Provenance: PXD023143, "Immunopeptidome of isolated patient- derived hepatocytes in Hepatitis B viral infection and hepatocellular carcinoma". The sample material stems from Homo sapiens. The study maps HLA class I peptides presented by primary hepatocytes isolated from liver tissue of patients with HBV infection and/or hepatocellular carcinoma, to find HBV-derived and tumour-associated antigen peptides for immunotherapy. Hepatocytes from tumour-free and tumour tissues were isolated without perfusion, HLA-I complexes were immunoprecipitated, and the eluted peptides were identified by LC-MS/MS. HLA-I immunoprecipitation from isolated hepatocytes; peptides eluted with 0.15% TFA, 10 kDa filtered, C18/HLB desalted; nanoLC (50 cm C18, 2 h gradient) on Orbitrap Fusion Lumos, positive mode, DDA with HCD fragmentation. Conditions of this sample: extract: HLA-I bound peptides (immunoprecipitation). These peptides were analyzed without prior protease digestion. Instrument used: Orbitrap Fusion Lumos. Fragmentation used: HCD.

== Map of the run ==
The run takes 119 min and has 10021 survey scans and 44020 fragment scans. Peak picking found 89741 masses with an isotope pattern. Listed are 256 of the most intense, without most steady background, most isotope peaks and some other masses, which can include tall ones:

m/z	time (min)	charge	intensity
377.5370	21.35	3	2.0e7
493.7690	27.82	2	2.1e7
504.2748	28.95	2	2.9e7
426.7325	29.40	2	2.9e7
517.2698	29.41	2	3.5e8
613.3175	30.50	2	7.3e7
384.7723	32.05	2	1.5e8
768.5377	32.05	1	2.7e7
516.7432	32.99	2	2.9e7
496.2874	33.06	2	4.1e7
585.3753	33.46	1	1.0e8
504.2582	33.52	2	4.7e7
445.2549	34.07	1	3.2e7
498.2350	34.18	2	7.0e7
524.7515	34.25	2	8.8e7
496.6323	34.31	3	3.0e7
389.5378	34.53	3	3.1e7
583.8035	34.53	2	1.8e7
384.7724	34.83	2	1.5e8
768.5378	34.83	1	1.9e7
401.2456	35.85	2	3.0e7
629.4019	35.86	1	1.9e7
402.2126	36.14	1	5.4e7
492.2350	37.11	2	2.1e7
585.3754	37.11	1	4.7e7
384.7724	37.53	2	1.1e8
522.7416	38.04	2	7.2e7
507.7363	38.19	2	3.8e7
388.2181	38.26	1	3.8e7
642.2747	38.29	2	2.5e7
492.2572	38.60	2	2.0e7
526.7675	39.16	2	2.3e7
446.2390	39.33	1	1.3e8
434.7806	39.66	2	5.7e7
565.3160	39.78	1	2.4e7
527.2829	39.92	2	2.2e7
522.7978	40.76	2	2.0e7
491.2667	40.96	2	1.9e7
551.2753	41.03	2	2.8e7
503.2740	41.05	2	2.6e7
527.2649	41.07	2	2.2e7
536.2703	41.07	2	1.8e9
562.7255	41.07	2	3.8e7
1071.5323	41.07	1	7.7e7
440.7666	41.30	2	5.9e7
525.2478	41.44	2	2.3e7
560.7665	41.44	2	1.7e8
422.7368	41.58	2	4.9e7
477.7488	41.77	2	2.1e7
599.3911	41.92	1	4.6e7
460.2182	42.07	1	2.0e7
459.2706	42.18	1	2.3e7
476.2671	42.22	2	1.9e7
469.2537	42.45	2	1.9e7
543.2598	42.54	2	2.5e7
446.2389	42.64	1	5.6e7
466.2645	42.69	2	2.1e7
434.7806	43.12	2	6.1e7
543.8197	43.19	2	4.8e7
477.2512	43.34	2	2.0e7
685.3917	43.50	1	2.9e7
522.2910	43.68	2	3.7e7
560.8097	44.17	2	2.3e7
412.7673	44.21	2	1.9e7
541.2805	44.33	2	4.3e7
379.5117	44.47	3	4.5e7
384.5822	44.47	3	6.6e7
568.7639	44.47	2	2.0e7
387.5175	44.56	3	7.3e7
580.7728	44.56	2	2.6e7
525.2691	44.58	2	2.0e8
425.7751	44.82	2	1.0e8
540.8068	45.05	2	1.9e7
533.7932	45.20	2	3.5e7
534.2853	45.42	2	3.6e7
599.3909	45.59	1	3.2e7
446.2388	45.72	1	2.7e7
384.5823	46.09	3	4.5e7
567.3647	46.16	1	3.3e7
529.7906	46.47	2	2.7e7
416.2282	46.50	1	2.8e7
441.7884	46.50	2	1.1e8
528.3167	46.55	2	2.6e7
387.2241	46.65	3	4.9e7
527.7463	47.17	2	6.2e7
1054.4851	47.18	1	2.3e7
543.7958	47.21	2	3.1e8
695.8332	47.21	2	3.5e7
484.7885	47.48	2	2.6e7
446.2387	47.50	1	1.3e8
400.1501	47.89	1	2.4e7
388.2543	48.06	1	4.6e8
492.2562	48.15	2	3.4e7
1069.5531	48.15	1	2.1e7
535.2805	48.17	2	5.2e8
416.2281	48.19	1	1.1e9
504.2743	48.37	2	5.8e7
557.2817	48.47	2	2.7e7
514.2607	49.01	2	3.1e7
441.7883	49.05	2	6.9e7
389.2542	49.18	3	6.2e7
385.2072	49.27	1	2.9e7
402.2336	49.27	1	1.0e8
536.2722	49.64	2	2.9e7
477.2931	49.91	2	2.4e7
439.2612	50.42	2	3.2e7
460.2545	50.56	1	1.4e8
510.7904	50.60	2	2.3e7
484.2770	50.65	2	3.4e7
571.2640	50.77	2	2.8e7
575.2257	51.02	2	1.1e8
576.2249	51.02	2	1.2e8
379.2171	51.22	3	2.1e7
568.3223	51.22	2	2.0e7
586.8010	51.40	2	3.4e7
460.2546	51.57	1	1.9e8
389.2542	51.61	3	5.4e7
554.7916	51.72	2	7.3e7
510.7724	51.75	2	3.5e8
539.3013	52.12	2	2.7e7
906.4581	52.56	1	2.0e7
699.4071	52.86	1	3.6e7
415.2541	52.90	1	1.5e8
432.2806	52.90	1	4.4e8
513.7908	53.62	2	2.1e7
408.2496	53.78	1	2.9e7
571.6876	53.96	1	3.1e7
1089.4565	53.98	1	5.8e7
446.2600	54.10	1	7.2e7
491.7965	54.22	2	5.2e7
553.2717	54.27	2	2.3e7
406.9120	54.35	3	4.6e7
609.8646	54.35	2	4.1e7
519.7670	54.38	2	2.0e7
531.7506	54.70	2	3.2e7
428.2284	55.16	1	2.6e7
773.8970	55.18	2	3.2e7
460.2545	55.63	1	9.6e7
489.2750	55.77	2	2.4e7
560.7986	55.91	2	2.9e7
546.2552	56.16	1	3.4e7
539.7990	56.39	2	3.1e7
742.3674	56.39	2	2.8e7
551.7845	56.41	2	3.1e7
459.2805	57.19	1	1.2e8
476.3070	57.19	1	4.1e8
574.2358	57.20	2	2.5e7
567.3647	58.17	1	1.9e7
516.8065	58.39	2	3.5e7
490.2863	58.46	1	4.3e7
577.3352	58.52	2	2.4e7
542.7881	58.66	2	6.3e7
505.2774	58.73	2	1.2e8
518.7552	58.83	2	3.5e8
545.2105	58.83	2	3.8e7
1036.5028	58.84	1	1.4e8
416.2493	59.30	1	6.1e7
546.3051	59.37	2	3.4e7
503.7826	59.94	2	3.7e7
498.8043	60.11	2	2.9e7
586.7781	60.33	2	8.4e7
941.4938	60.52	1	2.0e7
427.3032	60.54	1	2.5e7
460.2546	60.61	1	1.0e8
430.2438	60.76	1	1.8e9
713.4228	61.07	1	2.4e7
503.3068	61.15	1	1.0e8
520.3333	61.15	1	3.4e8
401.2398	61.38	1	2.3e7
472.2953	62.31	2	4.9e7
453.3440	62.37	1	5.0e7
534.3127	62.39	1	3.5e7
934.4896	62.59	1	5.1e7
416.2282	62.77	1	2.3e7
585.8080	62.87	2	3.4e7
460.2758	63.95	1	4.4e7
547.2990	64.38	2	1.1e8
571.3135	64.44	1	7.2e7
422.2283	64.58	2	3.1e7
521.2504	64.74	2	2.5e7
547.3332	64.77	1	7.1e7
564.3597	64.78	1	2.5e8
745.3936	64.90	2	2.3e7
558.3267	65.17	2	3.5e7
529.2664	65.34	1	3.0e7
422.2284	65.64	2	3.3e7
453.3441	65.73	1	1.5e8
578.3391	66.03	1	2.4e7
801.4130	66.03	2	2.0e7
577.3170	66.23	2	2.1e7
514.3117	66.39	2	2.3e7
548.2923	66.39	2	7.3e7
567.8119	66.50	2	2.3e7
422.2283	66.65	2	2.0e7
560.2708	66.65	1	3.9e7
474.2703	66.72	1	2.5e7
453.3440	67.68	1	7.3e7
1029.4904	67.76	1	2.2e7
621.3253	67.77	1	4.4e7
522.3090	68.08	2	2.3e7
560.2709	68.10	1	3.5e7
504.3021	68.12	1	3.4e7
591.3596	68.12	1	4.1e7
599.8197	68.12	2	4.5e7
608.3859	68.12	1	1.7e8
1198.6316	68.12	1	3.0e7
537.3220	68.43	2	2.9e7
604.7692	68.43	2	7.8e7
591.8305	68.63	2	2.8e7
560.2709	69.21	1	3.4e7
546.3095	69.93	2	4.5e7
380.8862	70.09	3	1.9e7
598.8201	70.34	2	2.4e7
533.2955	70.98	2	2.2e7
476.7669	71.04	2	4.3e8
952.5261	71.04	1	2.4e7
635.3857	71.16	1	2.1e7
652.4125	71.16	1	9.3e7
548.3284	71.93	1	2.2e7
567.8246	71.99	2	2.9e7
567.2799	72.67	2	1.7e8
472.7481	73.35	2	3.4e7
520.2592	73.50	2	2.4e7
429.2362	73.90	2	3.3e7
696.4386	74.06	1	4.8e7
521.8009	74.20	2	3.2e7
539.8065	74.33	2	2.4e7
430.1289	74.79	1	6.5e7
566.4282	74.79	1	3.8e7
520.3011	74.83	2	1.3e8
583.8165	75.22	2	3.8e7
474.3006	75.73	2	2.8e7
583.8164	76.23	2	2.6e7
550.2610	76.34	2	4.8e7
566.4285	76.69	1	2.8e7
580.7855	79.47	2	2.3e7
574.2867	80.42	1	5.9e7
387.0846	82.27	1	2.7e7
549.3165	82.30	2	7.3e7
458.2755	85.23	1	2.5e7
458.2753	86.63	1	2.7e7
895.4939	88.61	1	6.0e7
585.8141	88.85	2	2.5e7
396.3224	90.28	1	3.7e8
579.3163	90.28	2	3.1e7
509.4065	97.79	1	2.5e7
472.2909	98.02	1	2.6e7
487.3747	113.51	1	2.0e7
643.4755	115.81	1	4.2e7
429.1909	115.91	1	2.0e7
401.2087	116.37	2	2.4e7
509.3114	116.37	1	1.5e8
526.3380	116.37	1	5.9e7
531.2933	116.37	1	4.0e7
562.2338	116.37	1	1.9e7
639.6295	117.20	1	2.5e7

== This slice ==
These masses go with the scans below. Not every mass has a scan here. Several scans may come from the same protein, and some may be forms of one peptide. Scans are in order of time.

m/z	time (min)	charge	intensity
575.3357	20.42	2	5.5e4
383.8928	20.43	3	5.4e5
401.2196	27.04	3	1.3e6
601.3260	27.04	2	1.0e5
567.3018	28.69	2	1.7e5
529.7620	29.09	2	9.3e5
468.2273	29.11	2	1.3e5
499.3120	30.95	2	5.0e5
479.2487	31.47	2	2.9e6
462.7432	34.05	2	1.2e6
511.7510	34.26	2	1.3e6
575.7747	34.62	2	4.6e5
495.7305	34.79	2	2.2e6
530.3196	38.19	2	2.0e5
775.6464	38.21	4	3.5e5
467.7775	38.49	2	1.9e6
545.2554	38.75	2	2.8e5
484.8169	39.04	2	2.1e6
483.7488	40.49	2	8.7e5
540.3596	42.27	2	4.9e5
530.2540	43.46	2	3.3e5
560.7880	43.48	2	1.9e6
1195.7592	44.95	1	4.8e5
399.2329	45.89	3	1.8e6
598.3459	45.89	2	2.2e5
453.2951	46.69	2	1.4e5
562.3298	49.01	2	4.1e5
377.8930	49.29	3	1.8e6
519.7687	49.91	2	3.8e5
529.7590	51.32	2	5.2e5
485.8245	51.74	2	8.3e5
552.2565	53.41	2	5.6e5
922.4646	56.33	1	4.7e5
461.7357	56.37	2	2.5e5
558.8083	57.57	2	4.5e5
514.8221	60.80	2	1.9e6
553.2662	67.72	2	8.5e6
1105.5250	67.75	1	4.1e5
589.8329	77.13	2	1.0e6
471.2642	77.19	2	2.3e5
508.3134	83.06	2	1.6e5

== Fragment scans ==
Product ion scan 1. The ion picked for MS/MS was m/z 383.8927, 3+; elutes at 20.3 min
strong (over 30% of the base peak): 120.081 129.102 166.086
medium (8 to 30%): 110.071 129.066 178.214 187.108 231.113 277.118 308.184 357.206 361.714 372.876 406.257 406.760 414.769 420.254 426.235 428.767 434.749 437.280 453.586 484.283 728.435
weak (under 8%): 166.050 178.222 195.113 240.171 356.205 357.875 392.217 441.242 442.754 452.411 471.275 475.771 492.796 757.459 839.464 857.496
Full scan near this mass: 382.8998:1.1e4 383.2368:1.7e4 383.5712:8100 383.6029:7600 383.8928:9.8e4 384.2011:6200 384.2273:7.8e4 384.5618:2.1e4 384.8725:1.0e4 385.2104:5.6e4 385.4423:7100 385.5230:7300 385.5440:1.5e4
Fragment assignments: 166.086 (y1 +F), 129.102 (b2²⁺ +KK), 757.459 (b6), 428.767 (b7²⁺ +V), 492.796 (b8²⁺ +Q), 277.118 (y2-NH3), 240.171 (b2-NH3), 420.254 (b7-NH3²⁺), 484.283 (b8-NH3²⁺), 120.081 (imm(F))
Potential peptides: {"KKKEKDVQF": 0.99}
From: Transmembrane 9 superfamily member 4 (TM9SF4, Q92544)

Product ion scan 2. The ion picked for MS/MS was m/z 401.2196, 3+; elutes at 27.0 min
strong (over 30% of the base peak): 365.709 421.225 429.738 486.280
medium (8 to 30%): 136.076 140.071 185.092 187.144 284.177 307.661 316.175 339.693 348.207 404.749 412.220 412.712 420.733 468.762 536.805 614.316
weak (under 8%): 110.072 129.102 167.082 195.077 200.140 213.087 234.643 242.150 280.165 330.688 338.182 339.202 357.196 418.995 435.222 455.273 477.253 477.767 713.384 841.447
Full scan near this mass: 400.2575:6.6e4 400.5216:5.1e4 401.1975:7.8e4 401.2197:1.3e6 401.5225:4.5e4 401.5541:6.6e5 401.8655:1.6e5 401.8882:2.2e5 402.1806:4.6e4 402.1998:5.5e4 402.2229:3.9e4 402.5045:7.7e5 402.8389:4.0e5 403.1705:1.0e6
Fragment assignments: 338.182 (y2 +RY), 316.175 (y4²⁺ +HR), 365.709 (y5²⁺ +V), 429.738 (y6²⁺ +Q), 486.280 (y7²⁺ +I), 536.805 (y8²⁺ +T), 477.253 (y3-NH3), 614.316 (y4-NH3), 307.661 (y4-NH3²⁺), 713.384 (y5-NH3), 357.196 (y5-NH3²⁺), 841.447 (y6-NH3), 421.225 (y6-NH3²⁺), 477.767 (y7-NH3²⁺), 213.087 (b2-H2O), 242.150 (int IQ), 110.072 (imm(H)), 136.076 (imm(Y))
Potential peptides: {"ETIQVHRRY": 0.99}
From: Protein deacetylase HDAC6 (HDAC6, Q9UBN7)

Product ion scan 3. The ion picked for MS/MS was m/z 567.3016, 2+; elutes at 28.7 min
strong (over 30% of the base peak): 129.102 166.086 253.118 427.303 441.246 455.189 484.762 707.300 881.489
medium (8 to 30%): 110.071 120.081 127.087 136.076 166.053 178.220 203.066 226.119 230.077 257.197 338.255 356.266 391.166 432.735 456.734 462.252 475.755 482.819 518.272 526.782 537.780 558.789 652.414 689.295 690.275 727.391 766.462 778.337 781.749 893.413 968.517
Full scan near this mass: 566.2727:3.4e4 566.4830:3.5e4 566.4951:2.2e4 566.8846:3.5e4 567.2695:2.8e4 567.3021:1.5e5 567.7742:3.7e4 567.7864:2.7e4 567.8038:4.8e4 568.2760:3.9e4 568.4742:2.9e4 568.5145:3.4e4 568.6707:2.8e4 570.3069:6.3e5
Fragment assignments: 166.086 (y1 +F), 253.118 (y2 +S), 707.300 (y6), 778.337 (y7 +A), 257.197 (b2 +KK), 356.266 (b3 +V), 427.303 (b4 +A), 652.414 (b6 +PQ), 766.462 (b7 +N), 881.489 (b8 +D), 441.246 (b8²⁺), 968.517 (b9 +S), 484.762 (b9²⁺), 689.295 (y6-H2O), 690.275 (y6-NH3), 338.255 (b3-H2O), 432.735 (b8-NH3²⁺), 475.755 (b9-H2O²⁺), 558.789 (precursor-NH3²⁺), 203.066 (int DS), 226.119 (int PQ), 230.077 (int ND), 455.189 (int PQND), 120.081 (imm(F))
Potential peptides: {"KKVAPQNDSF": 0.99}
From: Far upstream element-binding protein 1 (FUBP1, Q96AE4)

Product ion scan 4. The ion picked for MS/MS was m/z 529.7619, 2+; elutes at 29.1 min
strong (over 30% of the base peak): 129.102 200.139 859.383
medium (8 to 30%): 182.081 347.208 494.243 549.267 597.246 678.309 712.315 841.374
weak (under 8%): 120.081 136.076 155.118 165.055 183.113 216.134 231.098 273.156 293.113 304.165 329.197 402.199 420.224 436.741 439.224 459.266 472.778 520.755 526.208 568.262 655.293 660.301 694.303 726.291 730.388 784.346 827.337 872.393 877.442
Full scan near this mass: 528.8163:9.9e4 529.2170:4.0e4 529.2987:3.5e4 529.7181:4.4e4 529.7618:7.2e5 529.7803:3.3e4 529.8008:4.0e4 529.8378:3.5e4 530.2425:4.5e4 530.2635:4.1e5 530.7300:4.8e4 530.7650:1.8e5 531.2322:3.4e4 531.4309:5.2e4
Fragment assignments: 182.081 (y1 +Y), 568.262 (y4 +KEE), 655.293 (y5 +S), 712.315 (y6 +G), 859.383 (y7 +F), 494.243 (y8²⁺ +K), 200.139 (b2 +AK), 347.208 (b3 +F), 877.442 (b8), 439.224 (b8²⁺), 293.113 (y2-H2O), 694.303 (y6-H2O), 841.374 (y7-H2O), 183.113 (b2-NH3), 329.197 (b3-H2O), 730.388 (b7-H2O), 520.755 (precursor-H2O²⁺), 216.134 (int SK), 273.156 (int GSK), 402.199 (int GSKE), 420.224 (int KFGS), 120.081 (imm(F)), 136.076 (imm(Y))
Potential peptides: {"AKFGSKEEY": 0.99}
From: Disabled homolog 2-interacting protein (DAB2IP, Q5VWQ8)

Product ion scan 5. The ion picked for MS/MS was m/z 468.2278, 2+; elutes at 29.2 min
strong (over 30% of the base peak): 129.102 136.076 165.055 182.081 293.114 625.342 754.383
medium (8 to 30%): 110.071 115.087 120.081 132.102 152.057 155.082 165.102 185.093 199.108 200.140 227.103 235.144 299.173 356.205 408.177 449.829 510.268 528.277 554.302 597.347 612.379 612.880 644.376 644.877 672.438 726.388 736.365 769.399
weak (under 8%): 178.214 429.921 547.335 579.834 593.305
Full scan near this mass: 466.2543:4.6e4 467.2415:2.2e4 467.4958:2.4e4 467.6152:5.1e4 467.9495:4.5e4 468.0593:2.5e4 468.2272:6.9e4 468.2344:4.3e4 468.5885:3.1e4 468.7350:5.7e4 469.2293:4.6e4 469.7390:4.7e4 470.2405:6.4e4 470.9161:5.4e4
Fragment assignments: 182.081 (y1 +Y), 408.177 (y3 +PE), 200.140 (b2 +AK), 528.277 (b6), 754.383 (b8 +PE), 293.114 (y2-H2O), 510.268 (b6-H2O), 736.365 (b8-H2O), 155.082 (int GP), 185.093 (int PS), 199.108 (int PE-CO), 227.103 (int PE), 136.076 (imm(Y))
Potential peptides: {"AKSGPSPEY": 0.95}
From: Atos homolog protein A (ATOSA, Q32MH5)

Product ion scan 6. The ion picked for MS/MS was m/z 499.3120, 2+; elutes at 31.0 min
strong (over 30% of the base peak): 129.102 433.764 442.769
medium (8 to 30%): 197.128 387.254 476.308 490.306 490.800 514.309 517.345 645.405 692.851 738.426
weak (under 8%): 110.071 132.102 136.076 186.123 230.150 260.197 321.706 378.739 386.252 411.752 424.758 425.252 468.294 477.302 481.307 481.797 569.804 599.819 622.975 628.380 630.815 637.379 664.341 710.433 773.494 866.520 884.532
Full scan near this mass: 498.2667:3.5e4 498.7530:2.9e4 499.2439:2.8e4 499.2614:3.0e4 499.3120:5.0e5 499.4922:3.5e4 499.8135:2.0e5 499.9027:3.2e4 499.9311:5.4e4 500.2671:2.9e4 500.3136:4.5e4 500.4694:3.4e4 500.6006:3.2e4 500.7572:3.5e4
Fragment assignments: 132.102 (y1 +L), 260.197 (y2 +K), 517.345 (y4 +RT), 645.405 (y5 +Q), 773.494 (y6 +K), 387.254 (y6²⁺), 637.379 (b5), 738.426 (b6 +T), 866.520 (b7 +K), 433.764 (b7²⁺), 628.380 (y5-NH3), 378.739 (y6-NH3²⁺), 424.758 (b7-H2O²⁺), 425.252 (b7-NH3²⁺), 197.128 (a2), 710.433 (a6), 490.306 (precursor-H2O²⁺), 490.800 (precursor-NH3²⁺), 230.150 (int TK), 386.252 (int RTK), 514.309 (int KQRT)
Potential peptides: {"[-17.0265]-QIKQRTKL": 0.99}
From: Structural maintenance of chromosomes protein 3 (SMC3, Q9UQE7)

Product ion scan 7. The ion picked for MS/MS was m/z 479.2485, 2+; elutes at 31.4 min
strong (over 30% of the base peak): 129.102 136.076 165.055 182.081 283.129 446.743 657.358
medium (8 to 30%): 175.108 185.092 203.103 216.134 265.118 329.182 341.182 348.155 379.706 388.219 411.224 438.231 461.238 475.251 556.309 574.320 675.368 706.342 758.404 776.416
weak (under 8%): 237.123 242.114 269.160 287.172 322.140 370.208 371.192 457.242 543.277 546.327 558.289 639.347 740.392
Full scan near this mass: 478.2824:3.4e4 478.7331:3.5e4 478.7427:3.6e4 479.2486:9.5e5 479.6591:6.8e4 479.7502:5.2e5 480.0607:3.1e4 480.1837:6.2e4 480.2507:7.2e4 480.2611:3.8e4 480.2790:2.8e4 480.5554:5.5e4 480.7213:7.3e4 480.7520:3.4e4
Fragment assignments: 182.081 (y1 +Y), 283.129 (y2 +T), 216.134 (b2 +SK), 287.172 (b3 +A), 388.219 (b4 +T), 475.251 (b5 +S), 574.320 (b6 +V), 675.368 (b7 +T), 776.416 (b8 +T), 265.118 (y2-H2O), 269.160 (b3-H2O), 370.208 (b4-H2O), 371.192 (b4-NH3), 457.242 (b5-H2O), 556.309 (b6-H2O), 657.358 (b7-H2O), 329.182 (b7-H2O²⁺), 758.404 (b8-H2O), 379.706 (b8-H2O²⁺), 546.327 (a6), 175.108 (int TT-CO), 185.092 (int TT-H2O), 203.103 (int TT), 136.076 (imm(Y))
Potential peptides: {"SKATSVTTY": 0.99}
From: Microsomal triglyceride transfer protein large subunit (MTTP, P55157)

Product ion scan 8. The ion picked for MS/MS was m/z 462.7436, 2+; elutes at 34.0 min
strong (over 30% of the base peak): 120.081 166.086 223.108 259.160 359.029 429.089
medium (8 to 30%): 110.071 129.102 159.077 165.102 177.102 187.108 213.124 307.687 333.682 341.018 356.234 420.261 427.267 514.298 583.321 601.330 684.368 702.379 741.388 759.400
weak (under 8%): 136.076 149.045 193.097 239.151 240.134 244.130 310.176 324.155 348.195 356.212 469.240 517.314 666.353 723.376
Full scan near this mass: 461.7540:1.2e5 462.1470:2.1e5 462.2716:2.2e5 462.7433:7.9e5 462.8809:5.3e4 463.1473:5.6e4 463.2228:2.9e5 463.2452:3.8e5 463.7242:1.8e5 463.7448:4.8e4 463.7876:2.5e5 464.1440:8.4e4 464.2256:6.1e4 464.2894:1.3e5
Fragment assignments: 166.086 (y1 +F), 223.108 (y2 +G), 324.155 (y3 +T), 427.267 (b4), 514.298 (b5 +S), 601.330 (b6 +S), 702.379 (b7 +T), 759.400 (b8 +G), 239.151 (b2-H2O), 240.134 (b2-NH3), 583.321 (b6-H2O), 684.368 (b7-H2O), 741.388 (b8-H2O), 159.077 (int AS), 120.081 (imm(F))
Potential peptides: {"KQVASSTGF": 0.99}
From: Dystrophin (DMD, P11532)

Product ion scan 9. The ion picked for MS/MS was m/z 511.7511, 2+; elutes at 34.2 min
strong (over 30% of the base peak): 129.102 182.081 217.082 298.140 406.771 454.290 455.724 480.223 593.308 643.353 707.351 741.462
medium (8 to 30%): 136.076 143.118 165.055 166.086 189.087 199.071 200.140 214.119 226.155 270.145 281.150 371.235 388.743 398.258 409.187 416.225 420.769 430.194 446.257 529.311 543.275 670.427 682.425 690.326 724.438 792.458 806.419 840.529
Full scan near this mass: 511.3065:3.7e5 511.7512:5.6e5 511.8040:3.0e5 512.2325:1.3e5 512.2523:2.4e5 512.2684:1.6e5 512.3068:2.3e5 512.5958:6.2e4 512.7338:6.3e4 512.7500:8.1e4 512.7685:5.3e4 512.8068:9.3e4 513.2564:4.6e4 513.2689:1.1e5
Fragment assignments: 409.187 (y3 +SRM[+15.9949]), 480.223 (y4 +A), 593.308 (y5 +I), 707.351 (y6 +N), 806.419 (y7 +V), 217.082 (b2 +DT), 430.194 (b4 +VN), 543.275 (b5 +I), 416.225 (y4-CH4SO), 529.311 (y5-CH4SO), 643.353 (y6-CH4SO), 690.326 (y6-NH3), 199.071 (b2-H2O), 298.140 (b3-H2O), 189.087 (a2), 214.119 (int VN)
Potential peptides: {"DTVNIASRM[+15.9949]": 0.99}
From: Adenylate cyclase type 9 (ADCY9, O60503)

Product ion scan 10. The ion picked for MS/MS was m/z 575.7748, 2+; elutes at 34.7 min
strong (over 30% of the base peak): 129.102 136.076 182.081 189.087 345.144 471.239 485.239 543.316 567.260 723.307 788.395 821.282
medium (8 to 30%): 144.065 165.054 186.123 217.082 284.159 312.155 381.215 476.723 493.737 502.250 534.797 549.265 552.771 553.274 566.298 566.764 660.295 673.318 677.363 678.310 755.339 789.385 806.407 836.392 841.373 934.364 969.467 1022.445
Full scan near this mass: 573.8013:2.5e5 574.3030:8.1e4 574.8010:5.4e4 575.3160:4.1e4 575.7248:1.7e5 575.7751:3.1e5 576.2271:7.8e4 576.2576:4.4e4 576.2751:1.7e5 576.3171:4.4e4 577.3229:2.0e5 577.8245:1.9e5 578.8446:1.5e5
Fragment assignments: 182.081 (y1 +Y), 345.144 (y2 +Y), 673.318 (y5 +AKE), 1022.445 (y8 +GYE), 186.123 (b2 +KG), 549.265 (b5 +YEA), 677.363 (b6 +K), 806.407 (b7 +E), 969.467 (b8 +Y), 485.239 (b8²⁺), 788.395 (b7-H2O), 789.385 (b7-NH3), 476.723 (b8-NH3²⁺), 566.764 (precursor-H2O²⁺), 567.260 (precursor-NH3²⁺), 136.076 (imm(Y))
Potential peptides: {"KGYEAKEYY": 0.99}
From: Glycogen phosphorylase, liver form (PYGL, P06737)

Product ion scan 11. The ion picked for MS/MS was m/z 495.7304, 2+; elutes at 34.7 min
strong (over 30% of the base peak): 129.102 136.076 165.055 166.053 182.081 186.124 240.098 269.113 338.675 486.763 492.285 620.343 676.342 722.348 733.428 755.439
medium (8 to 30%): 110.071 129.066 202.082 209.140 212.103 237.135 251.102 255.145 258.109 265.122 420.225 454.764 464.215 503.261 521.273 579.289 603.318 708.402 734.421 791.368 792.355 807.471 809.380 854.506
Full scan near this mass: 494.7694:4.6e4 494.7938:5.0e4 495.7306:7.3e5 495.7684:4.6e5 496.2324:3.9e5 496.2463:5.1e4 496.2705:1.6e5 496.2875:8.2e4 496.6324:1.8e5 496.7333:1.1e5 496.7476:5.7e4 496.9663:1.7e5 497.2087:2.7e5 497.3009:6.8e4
Fragment assignments: 182.081 (y1 +Y), 269.113 (y2 +S), 186.124 (b2 +GK), 420.225 (b4 +SF), 521.273 (b5 +T), 722.348 (b7 +SN), 809.380 (b8 +S), 251.102 (y2-H2O), 255.145 (b3-H2O), 503.261 (b5-H2O), 791.368 (b8-H2O), 792.355 (b8-NH3), 136.076 (imm(Y))
Potential peptides: {"GKSFTSNSY": 0.98}
From: Zinc finger protein 557 (ZNF557, Q8N988) (or a close relative)

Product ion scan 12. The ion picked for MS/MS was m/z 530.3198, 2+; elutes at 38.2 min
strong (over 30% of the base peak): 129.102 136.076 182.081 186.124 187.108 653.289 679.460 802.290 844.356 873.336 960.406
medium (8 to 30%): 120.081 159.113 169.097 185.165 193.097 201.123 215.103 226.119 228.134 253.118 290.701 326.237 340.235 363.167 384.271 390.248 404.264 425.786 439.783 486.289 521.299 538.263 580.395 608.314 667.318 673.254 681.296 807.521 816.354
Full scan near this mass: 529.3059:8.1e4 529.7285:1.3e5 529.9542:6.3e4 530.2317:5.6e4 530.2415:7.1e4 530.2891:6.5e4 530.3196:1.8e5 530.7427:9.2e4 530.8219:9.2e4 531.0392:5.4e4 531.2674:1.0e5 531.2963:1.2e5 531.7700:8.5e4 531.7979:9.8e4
Fragment assignments: 182.081 (y1 +Y), 253.118 (y2 +A), 384.271 (b3 +RKV), 580.395 (b5 +PV), 290.701 (b5²⁺), 679.460 (b6 +V), 340.235 (b6²⁺), 807.521 (b7 +Q), 404.264 (b7²⁺), 439.783 (b8²⁺ +A), 363.167 (y3-H2O), 136.076 (imm(Y))
Potential peptides: {"RKVPVVQAY": 0.90}
From: 5'-nucleotidase (NT5E, P21589)

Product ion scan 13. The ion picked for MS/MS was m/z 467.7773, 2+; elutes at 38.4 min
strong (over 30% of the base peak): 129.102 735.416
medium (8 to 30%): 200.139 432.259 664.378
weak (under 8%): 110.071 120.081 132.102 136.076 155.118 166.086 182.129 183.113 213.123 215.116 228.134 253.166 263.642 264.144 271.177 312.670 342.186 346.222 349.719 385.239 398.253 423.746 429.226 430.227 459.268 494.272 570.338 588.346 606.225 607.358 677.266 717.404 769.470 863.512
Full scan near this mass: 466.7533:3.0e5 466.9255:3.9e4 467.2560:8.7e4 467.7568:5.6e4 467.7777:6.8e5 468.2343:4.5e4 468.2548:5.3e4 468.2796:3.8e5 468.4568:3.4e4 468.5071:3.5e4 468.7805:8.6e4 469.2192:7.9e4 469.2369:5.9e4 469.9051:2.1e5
Fragment assignments: 166.086 (y1 +F), 494.272 (y4 +RTA), 607.358 (y5 +L), 664.378 (y6 +G), 735.416 (y7 +A), 863.512 (y8 +K), 432.259 (y8²⁺), 200.139 (b2 +AK), 271.177 (b3 +A), 349.719 (b7²⁺), 769.470 (b8 +A), 385.239 (b8²⁺), 717.404 (y7-H2O), 423.746 (y8-NH3²⁺), 182.129 (b2-H2O), 183.113 (b2-NH3), 253.166 (b3-H2O), 459.268 (precursor-NH3²⁺), 398.253 (int AGLR), 120.081 (imm(F))
Potential peptides: {"AKAGLRTAF": 0.99}
From: Long-chain fatty acid transport protein 3 (SLC27A3, Q5K4L6)

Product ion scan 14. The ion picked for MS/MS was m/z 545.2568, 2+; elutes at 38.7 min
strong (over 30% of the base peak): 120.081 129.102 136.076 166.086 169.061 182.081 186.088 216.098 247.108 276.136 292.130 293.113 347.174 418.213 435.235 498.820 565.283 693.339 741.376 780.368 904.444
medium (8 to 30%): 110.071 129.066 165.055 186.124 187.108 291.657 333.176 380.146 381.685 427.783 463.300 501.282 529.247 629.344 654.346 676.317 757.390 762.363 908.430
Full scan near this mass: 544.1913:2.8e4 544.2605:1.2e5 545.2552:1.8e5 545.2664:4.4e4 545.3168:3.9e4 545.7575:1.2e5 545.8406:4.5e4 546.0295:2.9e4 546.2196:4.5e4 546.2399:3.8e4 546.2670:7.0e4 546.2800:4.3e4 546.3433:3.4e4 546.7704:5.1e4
Fragment assignments: 182.081 (y1 +Y), 276.136 (b2 +M[+15.9949]K), 347.174 (b3 +A), 418.213 (b4 +A), 565.283 (b5 +F), 693.339 (b6 +Q), 780.368 (b7 +S), 908.430 (b8 +Q), 292.130 (y2-H2O), 293.113 (y2-NH3), 380.146 (y3-NH3), 501.282 (b5-CH4SO), 629.344 (b6-CH4SO), 676.317 (b6-NH3), 762.363 (b7-H2O), 381.685 (b7-H2O²⁺), 216.098 (int QS), 120.081 (imm(F)), 136.076 (imm(Y))
Potential peptides: {"M[+15.9949]KAAFQSQY": 0.99}
From: ATP-dependent RNA helicase DDX42 (DDX42, Q86XP3)

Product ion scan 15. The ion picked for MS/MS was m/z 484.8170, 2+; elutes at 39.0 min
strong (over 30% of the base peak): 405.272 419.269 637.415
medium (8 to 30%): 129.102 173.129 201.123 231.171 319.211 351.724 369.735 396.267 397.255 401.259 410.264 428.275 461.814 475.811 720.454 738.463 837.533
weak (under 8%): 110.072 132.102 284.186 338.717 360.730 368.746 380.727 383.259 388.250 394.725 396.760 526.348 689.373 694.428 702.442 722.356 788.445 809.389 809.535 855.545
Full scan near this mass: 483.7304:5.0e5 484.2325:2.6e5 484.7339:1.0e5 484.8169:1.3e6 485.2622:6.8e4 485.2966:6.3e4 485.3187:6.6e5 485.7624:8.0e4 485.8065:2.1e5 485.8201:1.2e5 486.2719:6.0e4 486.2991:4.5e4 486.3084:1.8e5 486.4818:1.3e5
Fragment assignments: 132.102 (y1 +L), 231.171 (y2 +V), 637.415 (b5), 319.211 (b5²⁺), 738.463 (b6 +T), 369.735 (b6²⁺), 837.533 (b7 +V), 419.269 (b7²⁺), 720.454 (b6-H2O), 360.730 (b6-H2O²⁺), 410.264 (b7-H2O²⁺), 809.535 (a7), 475.811 (precursor-H2O²⁺), 173.129 (int TV-CO), 201.123 (int TV)
Potential peptides: {"[-17.0265]-QKRLKTVL": 0.90}
From: Caprin-1 (CAPRIN1, Q14444)

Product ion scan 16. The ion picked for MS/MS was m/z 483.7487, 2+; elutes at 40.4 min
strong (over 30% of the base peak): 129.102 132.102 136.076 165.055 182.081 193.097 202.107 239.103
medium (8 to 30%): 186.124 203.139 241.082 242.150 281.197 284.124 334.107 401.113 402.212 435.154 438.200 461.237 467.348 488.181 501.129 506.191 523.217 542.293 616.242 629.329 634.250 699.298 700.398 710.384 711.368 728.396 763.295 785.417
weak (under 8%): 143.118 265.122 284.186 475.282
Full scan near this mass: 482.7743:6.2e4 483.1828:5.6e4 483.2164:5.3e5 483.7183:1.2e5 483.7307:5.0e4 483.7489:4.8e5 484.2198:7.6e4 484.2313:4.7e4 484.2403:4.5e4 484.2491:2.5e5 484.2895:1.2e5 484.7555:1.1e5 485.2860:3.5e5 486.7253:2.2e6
Fragment assignments: 182.081 (y1 +Y), 239.103 (y2 +G), 186.124 (b2 +GK), 542.293 (b5 +LQD), 629.329 (b6 +S), 728.396 (b7 +V), 785.417 (b8 +G), 281.197 (b3-H2O), 710.384 (b7-H2O), 711.368 (b7-NH3), 700.398 (a7), 242.150 (int LQ), 136.076 (imm(Y))
Potential peptides: {"GKLQDSVGY": 0.99}
From: Microsomal triglyceride transfer protein large subunit (MTTP, P55157)

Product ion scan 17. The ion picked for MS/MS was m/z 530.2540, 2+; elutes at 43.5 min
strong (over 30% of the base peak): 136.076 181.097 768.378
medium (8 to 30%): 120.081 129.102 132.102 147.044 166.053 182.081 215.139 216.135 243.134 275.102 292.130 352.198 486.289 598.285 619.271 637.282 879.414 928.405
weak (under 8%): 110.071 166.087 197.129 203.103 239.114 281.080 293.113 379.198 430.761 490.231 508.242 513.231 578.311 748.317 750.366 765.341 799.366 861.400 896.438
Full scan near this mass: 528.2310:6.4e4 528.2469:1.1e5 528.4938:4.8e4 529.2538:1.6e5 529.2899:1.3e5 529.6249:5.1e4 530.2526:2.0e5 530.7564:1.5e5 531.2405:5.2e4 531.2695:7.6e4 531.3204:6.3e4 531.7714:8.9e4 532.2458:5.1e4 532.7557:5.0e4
Fragment assignments: 132.102 (y1 +L), 768.378 (y6), 896.438 (y7 +Q), 292.130 (b2 +YQ), 799.366 (b6), 928.405 (b7 +E), 243.134 (y2-H2O), 750.366 (y6-H2O), 879.414 (y7-NH3), 275.102 (b2-NH3), 490.231 (b4-NH3), 216.135 (int SK), 293.113 (int YE), 379.198 (int SKY), 508.242 (int SKYE), 136.076 (imm(Y))
Potential peptides: {"YQSKYEEL": 0.99}
From: Keratin, type II cytoskeletal 1 (KRT1, P04264) (or a close relative), a common contaminant

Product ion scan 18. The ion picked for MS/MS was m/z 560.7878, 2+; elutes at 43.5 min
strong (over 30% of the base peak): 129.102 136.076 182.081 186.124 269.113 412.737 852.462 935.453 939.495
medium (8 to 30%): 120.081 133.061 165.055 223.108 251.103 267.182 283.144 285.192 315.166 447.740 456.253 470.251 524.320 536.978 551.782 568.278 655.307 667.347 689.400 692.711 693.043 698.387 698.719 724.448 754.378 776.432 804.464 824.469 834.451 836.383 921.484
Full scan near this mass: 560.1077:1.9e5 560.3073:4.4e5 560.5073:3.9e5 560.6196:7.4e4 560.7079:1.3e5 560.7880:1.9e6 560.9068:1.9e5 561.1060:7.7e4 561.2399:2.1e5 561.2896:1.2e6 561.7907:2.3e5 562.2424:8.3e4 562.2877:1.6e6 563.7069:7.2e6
Fragment assignments: 182.081 (y1 +Y), 269.113 (y2 +S), 836.383 (y6), 935.453 (y7 +V), 186.124 (b2 +GK), 285.192 (b3 +V), 689.400 (b6 +KEF), 852.462 (b7 +Y), 939.495 (b8 +S), 470.251 (b8²⁺), 251.103 (y2-H2O), 267.182 (b3-H2O), 524.320 (b5-H2O), 834.451 (b7-H2O), 921.484 (b8-H2O), 824.469 (a7), 551.782 (precursor-H2O²⁺), 568.278 (int KEFY), 120.081 (imm(F)), 136.076 (imm(Y))
Potential peptides: {"GKVKEFYSY": 0.99}
From: Microsomal triglyceride transfer protein large subunit (MTTP, P55157)

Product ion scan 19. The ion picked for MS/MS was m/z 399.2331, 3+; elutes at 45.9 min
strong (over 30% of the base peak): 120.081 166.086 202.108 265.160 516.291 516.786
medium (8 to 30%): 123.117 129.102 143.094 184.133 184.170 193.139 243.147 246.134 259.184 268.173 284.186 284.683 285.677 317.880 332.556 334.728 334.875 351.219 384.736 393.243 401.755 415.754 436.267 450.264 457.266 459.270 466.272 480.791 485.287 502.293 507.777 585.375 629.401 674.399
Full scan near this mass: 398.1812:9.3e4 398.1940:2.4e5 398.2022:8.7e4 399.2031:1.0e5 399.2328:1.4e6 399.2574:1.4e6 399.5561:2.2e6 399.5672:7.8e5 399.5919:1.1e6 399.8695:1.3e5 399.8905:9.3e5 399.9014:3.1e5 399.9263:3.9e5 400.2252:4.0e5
Fragment assignments: 166.086 (y1 +F), 674.399 (b5), 401.755 (b6²⁺ +K), 466.272 (b7²⁺ +E), 268.173 (b2-NH3), 457.266 (b7-H2O²⁺), 120.081 (imm(F))
Potential peptides: {"RKFLEKEVF": 0.98}
From: Protein polybromo-1 (PBRM1, Q86U86)

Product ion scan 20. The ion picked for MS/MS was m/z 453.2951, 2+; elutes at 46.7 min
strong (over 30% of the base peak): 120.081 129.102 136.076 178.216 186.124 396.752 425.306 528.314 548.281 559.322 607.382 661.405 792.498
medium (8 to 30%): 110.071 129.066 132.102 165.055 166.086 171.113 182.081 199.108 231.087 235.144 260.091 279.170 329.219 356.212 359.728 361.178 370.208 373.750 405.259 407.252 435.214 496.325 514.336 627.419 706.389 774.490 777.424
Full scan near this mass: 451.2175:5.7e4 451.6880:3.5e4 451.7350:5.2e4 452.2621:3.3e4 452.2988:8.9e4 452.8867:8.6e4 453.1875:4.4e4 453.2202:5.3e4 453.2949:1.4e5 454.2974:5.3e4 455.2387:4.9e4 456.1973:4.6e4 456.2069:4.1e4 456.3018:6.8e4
Fragment assignments: 132.102 (y1 +L), 279.170 (y2 +F), 607.382 (y5 +TKV), 792.498 (y7 +GK), 396.752 (y7²⁺), 171.113 (b2 +LG), 627.419 (b6), 774.490 (b7 +F), 359.728 (y6-NH3²⁺), 329.219 (int TKV), 120.081 (imm(F))
Potential peptides: {"LGKTKVFL": 0.40, "IGKTKVFL": 0.40}
The I/L forms fit the peaks equally well.
From: Unconventional myosin-X (MYO10, Q9HD67) (or a close relative), if the peptide is right

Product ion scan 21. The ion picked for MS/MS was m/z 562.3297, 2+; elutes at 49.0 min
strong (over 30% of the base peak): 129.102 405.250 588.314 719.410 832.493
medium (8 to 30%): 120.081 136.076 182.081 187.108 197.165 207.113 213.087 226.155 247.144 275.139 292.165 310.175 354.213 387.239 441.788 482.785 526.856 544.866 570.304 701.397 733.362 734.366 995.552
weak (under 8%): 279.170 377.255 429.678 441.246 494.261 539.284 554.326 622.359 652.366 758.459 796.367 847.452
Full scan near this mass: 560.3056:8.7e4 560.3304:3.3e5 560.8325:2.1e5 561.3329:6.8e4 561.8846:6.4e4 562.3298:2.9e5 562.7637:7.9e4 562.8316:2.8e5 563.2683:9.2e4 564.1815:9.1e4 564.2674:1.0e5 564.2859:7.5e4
Fragment assignments: 279.170 (y2 +FL), 494.261 (y4 +QS), 622.359 (y5 +K), 719.410 (y6 +P), 832.493 (y7 +I), 995.552 (y8 +Y), 292.165 (b2 +KY), 405.250 (b3 +I), 758.459 (b6 +PKQ), 701.397 (y6-H2O), 275.139 (b2-NH3), 387.239 (b3-H2O), 377.255 (a3), 226.155 (int PK), 354.213 (int PKQ), 441.246 (int PKQS), 588.314 (int PKQSF), 120.081 (imm(F)), 136.076 (imm(Y))
Potential peptides: {"KYIPKQSFL": 0.99}
From: ER membrane protein complex subunit 3 (EMC3, Q9P0I2)

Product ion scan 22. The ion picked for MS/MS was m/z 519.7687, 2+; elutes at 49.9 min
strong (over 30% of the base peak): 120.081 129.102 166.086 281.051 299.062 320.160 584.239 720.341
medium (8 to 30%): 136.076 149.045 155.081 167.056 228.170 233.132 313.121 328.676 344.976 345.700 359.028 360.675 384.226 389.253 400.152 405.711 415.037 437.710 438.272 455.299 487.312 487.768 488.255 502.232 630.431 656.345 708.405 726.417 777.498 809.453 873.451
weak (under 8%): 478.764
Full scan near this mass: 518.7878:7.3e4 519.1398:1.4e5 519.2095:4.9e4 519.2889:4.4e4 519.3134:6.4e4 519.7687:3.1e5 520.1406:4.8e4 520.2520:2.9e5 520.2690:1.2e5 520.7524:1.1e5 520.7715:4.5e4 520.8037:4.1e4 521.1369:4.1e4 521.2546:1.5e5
Fragment assignments: 166.086 (y1 +F), 313.121 (y2 +M[+15.9949]), 400.152 (y3 +S), 584.239 (y5 +PS), 228.170 (b2 +VK), 455.299 (b4 +IN), 726.417 (b7 +PSS), 873.451 (b8 +M[+15.9949]), 438.272 (b4-NH3), 708.405 (b7-H2O), 809.453 (b8-CH4SO), 487.768 (precursor-CH4SO²⁺), 120.081 (imm(F))
Potential peptides: {"VKINPSSM[+15.9949]F": 0.99}
From: Glycogen phosphorylase, liver form (PYGL, P06737) (or a close relative)

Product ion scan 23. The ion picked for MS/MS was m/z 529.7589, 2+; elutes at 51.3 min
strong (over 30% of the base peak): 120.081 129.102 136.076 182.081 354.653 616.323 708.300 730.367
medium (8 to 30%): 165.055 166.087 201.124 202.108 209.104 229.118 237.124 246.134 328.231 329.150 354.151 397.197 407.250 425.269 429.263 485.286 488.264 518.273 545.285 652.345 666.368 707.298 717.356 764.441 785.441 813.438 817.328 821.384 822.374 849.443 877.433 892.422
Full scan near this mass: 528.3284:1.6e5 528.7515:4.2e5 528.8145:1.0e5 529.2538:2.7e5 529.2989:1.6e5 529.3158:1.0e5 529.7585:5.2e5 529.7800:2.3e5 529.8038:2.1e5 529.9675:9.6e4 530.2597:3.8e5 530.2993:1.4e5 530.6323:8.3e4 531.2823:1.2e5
Fragment assignments: 182.081 (y1 +Y), 329.150 (y2 +F), 488.264 (b4), 545.285 (b5 +G), 616.323 (b6 +A), 730.367 (b7 +N), 877.433 (b8 +F), 666.368 (b7-CH4SO), 813.438 (b8-CH4SO), 849.443 (a8), 120.081 (imm(F)), 136.076 (imm(Y))
Potential peptides: {"RM[+15.9949]IAGANFY": 0.99}
From: Bifunctional 3'-phosphoadenosine 5'-phosphosulfate synthase 2 (PAPSS2, O95340)

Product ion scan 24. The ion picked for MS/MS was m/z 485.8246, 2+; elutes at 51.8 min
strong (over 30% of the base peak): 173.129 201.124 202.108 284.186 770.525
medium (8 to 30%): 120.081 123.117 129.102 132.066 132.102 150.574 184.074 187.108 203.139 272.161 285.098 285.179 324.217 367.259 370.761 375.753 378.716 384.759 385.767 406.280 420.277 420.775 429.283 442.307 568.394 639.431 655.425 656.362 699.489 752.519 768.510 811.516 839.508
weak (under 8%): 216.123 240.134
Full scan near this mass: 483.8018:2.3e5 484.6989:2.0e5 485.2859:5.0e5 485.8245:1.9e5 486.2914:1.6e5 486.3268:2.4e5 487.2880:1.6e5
Fragment assignments: 132.102 (y1 +L), 203.139 (y2 +A), 699.489 (y6), 770.525 (y7 +A), 385.767 (y7²⁺), 442.307 (y8²⁺ +L), 201.124 (b2 +SL), 272.161 (b3 +A), 655.425 (b6 +VRK), 768.510 (b7 +I), 384.759 (b7²⁺), 420.277 (b8²⁺ +A), 375.753 (b7-H2O²⁺), 173.129 (a2)
Potential peptides: {"SLAVRKIAL": 0.99}
From: Retinol-binding protein 5 (RBP5, P82980)

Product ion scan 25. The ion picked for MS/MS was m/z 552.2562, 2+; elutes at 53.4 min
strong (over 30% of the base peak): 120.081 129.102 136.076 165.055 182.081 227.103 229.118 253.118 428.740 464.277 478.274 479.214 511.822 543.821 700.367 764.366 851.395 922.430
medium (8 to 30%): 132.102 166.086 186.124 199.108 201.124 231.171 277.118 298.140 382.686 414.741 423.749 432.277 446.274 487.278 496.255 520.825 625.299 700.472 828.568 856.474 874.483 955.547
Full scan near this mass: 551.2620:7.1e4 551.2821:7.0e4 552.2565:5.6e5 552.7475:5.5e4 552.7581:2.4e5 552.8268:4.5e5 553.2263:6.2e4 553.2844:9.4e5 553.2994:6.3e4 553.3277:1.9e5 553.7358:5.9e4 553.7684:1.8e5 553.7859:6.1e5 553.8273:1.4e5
Fragment assignments: 182.081 (y1 +Y), 253.118 (y2 +A), 479.214 (y4 +PE), 186.124 (b2 +GK), 496.255 (b4 +YF), 625.299 (b5 +E), 851.395 (b7 +PE), 922.430 (b8 +A), 298.140 (int PEA), 120.081 (imm(F)), 136.076 (imm(Y))
Potential peptides: {"GKYFEPEAY": 0.99}
From: FERM domain-containing protein 6 (FRMD6, Q96NE9)

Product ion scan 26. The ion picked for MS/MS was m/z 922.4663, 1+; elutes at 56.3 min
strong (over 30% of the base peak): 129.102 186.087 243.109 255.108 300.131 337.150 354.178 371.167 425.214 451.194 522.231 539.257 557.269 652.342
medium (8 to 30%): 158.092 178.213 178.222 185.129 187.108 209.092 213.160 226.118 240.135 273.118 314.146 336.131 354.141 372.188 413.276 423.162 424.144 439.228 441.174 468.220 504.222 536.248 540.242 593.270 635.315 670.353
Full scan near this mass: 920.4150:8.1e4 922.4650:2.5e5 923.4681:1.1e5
Fragment assignments: 186.087 (b2 +GQ), 300.131 (b3 +N), 371.167 (b4 +A), 557.269 (b6 +SV), 670.353 (b7 +L), 354.141 (b4-NH3), 441.174 (b5-NH3), 539.257 (b6-H2O), 540.242 (b6-NH3), 652.342 (b7-H2O), 158.092 (a2), 255.108 (int NAS-H2O), 273.118 (int NAS), 314.146 (int QNA), 372.188 (int NASV)
Potential peptides: {"GQNASVLAY": 0.99}
From: Kinesin-like protein KIF22 (KIF22, Q14807)

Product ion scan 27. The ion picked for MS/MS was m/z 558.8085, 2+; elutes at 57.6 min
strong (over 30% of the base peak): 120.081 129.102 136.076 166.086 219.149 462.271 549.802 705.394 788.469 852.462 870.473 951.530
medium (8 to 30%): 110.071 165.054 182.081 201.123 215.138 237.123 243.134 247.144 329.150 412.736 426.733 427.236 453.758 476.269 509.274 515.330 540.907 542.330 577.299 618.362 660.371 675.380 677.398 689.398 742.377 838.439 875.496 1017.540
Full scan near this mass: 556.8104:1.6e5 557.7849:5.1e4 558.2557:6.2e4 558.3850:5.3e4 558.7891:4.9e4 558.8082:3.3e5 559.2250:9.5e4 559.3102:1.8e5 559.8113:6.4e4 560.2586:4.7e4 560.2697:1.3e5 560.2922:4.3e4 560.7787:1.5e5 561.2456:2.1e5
Fragment assignments: 166.086 (y1 +F), 329.150 (y2 +Y), 742.377 (y6), 870.473 (y7 +K), 1017.540 (y8 +F), 509.274 (y8²⁺), 247.144 (b2 +VF), 675.380 (b6), 788.469 (b7 +L), 951.530 (b8 +Y), 476.269 (b8²⁺), 852.462 (y7-H2O), 426.733 (y7-H2O²⁺), 219.149 (a2), 549.802 (precursor-H2O²⁺), 120.081 (imm(F)), 136.076 (imm(Y))
Potential peptides: {"VFKKGDLYF": 0.98}
From: Long-chain fatty acid transport protein 2 (SLC27A2, O14975)

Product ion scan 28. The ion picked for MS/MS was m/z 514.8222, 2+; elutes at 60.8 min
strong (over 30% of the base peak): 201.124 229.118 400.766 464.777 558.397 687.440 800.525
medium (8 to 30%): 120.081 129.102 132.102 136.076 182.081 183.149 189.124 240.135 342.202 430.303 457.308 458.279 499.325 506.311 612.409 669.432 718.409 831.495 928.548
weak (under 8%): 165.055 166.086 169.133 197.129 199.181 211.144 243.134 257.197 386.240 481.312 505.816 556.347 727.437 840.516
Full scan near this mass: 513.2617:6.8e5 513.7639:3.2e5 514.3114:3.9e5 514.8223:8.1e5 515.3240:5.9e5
Fragment assignments: 132.102 (y1 +L), 189.124 (y2 +G), 430.303 (y4 +KL), 558.397 (y5 +K), 687.440 (y6 +E), 800.525 (y7 +I), 400.766 (y7²⁺), 457.308 (y8²⁺ +L), 229.118 (b2 +DL), 342.202 (b3 +I), 727.437 (b6 +EKK), 840.516 (b7 +L), 669.432 (y6-H2O), 201.124 (a2), 505.816 (precursor-H2O²⁺), 506.311 (precursor-NH3²⁺), 243.134 (int IE), 257.197 (int KK), 386.240 (int EKK), 499.325 (int IEKK)
Potential peptides: {"DLIEKKLGL": 0.99}
From: Unconventional myosin-X (MYO10, Q9HD67)

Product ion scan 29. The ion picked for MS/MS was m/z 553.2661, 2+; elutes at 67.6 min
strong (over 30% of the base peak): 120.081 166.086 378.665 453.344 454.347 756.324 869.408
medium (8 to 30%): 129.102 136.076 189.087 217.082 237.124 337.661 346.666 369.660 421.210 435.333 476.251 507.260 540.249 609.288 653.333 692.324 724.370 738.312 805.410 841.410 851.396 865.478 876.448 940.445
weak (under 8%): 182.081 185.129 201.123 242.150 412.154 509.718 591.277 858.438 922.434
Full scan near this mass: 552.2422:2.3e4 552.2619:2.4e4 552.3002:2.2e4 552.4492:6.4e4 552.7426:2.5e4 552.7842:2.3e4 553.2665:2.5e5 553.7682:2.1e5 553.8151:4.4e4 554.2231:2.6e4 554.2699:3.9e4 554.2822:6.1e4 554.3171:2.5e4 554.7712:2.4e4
Fragment assignments: 166.086 (y1 +F), 237.124 (y2 +A), 217.082 (b2 +DT), 609.288 (b5 +KTY), 756.324 (b6 +M[+15.9949]), 378.665 (b6²⁺), 869.408 (b7 +L), 940.445 (b8 +A), 591.277 (b5-H2O), 692.324 (b6-CH4SO), 738.312 (b6-H2O), 369.660 (b6-H2O²⁺), 805.410 (b7-CH4SO), 851.396 (b7-H2O), 876.448 (b8-CH4SO), 922.434 (b8-H2O), 189.087 (a2), 841.410 (a7), 185.129 (int LA), 412.154 (int TYM[+15.9949]), 540.249 (int KTYM[+15.9949]), 120.081 (imm(F)), 136.076 (imm(Y))
Potential peptides: {"DTKTYM[+15.9949]LAF": 0.99}
From: Alpha-1-acid glycoprotein 1 (ORM1, P02763)

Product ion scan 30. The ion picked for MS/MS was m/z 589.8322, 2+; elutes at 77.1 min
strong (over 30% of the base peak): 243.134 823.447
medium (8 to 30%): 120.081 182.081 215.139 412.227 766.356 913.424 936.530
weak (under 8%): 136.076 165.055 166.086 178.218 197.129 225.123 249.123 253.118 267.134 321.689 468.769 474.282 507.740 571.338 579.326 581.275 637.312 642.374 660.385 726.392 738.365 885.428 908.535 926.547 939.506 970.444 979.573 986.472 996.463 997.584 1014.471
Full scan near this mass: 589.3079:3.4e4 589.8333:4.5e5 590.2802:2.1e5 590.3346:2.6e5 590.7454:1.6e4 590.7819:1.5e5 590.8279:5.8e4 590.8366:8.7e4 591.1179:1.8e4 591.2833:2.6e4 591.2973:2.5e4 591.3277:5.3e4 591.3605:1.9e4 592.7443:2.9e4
Fragment assignments: 182.081 (y1 +Y), 253.118 (y2 +A), 579.326 (y5 +RVA), 726.392 (y6 +F), 823.447 (y7 +P), 412.227 (y7²⁺), 936.530 (y8 +I), 468.769 (y8²⁺), 243.134 (b2 +EI), 926.547 (b8), 997.584 (b9 +A), 225.123 (b2-H2O), 908.535 (b8-H2O), 979.573 (b9-H2O), 215.139 (a2), 474.282 (int FRVA), 571.338 (int PFRVA), 642.374 (int PFRVAA), 120.081 (imm(F)), 136.076 (imm(Y))
Potential peptides: {"EIIPFRVAAY": 0.99}
From: Bifunctional 3'-phosphoadenosine 5'-phosphosulfate synthase 2 (PAPSS2, O95340)

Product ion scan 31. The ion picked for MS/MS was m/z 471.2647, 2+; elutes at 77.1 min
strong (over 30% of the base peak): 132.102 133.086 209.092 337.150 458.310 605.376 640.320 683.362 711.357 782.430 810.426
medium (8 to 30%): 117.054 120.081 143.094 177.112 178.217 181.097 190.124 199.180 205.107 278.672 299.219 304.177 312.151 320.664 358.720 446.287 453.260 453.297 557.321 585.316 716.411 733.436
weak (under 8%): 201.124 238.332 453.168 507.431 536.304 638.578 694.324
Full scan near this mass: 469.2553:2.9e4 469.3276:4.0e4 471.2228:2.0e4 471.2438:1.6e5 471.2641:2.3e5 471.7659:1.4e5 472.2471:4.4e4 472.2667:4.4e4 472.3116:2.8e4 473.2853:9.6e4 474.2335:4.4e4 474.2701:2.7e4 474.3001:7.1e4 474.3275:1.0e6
Fragment assignments: 132.102 (y1 +L), 458.310 (y4 +RAV), 605.376 (y5 +F), 733.436 (y6 +Q), 209.092 (b2 +[-17.0265]-QP), 337.150 (b3 +Q), 640.320 (b5 +FR), 320.664 (b5²⁺), 711.357 (b6 +A), 810.426 (b7 +V), 716.411 (y6-NH3), 312.151 (b5-NH3²⁺), 694.324 (b6-NH3), 181.097 (a2), 683.362 (a6), 782.430 (a7), 304.177 (int FR), 120.081 (imm(F))
Potential peptides: {"[-17.0265]-QPQFRAVL": 0.99}
From: Elongation factor 1-gamma (EEF1G, P26641)

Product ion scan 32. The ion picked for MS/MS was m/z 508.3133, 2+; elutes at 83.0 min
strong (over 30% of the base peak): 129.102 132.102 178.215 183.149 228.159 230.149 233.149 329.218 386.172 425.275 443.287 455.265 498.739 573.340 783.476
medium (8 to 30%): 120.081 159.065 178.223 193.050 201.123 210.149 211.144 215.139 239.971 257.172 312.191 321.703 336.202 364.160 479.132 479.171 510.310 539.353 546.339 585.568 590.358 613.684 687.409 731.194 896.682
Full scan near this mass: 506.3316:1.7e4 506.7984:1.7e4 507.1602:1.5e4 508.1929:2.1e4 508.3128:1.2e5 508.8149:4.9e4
Fragment assignments: 132.102 (y1 +L), 233.149 (y2 +T), 443.287 (y4 +PL), 590.358 (y5 +F), 687.409 (y6 +P), 230.149 (b2 +TK), 329.218 (b3 +V), 573.340 (b5 +PF), 783.476 (b7 +PL), 215.139 (y2-H2O), 425.275 (y4-H2O), 312.191 (b3-NH3), 183.149 (int PL-CO), 211.144 (int PL), 455.265 (int PFPL), 120.081 (imm(F))
Potential peptides: {"TKVPFPLTL": 0.98}
From: ER membrane protein complex subunit 3 (EMC3, Q9P0I2)

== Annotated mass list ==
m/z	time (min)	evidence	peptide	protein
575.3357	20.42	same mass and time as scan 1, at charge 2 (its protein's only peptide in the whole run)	KKKEKDVQF	TM9SF4 (rests on one peptide)
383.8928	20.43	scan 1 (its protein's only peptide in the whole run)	KKKEKDVQF	TM9SF4 (rests on one peptide)
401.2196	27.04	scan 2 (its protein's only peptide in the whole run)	ETIQVHRRY	HDAC6 (rests on one peptide)
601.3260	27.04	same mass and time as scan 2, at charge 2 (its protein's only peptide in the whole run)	ETIQVHRRY	HDAC6 (rests on one peptide)
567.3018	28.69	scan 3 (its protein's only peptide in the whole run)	KKVAPQNDSF	FUBP1 (rests on one peptide)
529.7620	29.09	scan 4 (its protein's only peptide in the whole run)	AKFGSKEEY	DAB2IP (rests on one peptide)
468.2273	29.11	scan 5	AKSGPSPEY	ATOSA
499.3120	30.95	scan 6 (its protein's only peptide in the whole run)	[-17.0265]-QIKQRTKL	SMC3 (rests on one peptide)
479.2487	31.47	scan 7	SKATSVTTY	MTTP
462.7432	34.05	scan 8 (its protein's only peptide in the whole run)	KQVASSTGF	DMD (rests on one peptide)
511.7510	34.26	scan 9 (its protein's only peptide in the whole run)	DTVNIASRM[+15.9949]	ADCY9 (rests on one peptide)
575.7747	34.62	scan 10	KGYEAKEYY	PYGL
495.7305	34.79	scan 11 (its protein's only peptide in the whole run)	GKSFTSNSY	ZNF557 (or a close relative) (rests on one peptide)
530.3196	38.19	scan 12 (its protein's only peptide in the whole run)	RKVPVVQAY	NT5E (rests on one peptide)
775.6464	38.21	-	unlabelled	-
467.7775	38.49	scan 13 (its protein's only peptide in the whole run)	AKAGLRTAF	SLC27A3 (rests on one peptide)
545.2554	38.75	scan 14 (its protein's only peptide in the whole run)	M[+15.9949]KAAFQSQY	DDX42 (rests on one peptide)
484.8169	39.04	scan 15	[-17.0265]-QKRLKTVL	CAPRIN1
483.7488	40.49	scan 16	GKLQDSVGY	MTTP
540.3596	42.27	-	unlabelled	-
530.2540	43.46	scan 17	YQSKYEEL	KRT1 (or a close relative), a contaminant
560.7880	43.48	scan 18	GKVKEFYSY	MTTP
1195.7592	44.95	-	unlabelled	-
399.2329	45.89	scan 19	RKFLEKEVF	PBRM1
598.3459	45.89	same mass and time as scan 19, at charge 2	RKFLEKEVF	PBRM1
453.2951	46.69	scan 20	LGKTKVFL (only a guess)	MYO10 (or a close relative), if the peptide is right
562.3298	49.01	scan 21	KYIPKQSFL	EMC3
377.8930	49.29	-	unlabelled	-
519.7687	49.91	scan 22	VKINPSSM[+15.9949]F	PYGL (or a close relative)
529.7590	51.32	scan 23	RM[+15.9949]IAGANFY	PAPSS2
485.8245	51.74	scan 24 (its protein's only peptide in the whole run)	SLAVRKIAL	RBP5 (rests on one peptide)
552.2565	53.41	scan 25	GKYFEPEAY	FRMD6
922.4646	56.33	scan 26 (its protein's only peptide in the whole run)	GQNASVLAY	KIF22 (rests on one peptide)
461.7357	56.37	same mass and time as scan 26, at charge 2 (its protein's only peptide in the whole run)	GQNASVLAY	KIF22 (rests on one peptide)
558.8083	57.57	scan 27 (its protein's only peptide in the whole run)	VFKKGDLYF	SLC27A2 (rests on one peptide)
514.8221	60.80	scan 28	DLIEKKLGL	MYO10
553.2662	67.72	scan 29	DTKTYM[+15.9949]LAF	ORM1
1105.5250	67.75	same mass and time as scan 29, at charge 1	DTKTYM[+15.9949]LAF	ORM1
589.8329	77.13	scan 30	EIIPFRVAAY	PAPSS2
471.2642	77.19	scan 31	[-17.0265]-QPQFRAVL	EEF1G
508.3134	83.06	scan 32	TKVPFPLTL	EMC3

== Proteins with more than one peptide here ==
- Scans 7, 16 and 18: 3 peptides of Microsomal triglyceride transfer protein large subunit (MTTP, P55157). These scans cover residues 49-57, 130-138 and 212-220 of its 894 residues.
- Scans 10 and 22: 2 peptides of Glycogen phosphorylase, liver form (PYGL, P06737). These scans cover residues 556-564 and 725-733 of its 847 residues. 1 of the peptides could also come from a close relative.
- Scans 21 and 32: 2 peptides of ER membrane protein complex subunit 3 (EMC3, Q9P0I2). These scans cover residues 66-74 and 138-146 of its 261 residues.
- Scans 23 and 30: 2 peptides of Bifunctional 3'-phosphoadenosine 5'-phosphosulfate synthase 2 (PAPSS2, O95340). These scans cover residues 500-508 and 546-555 of its 614 residues.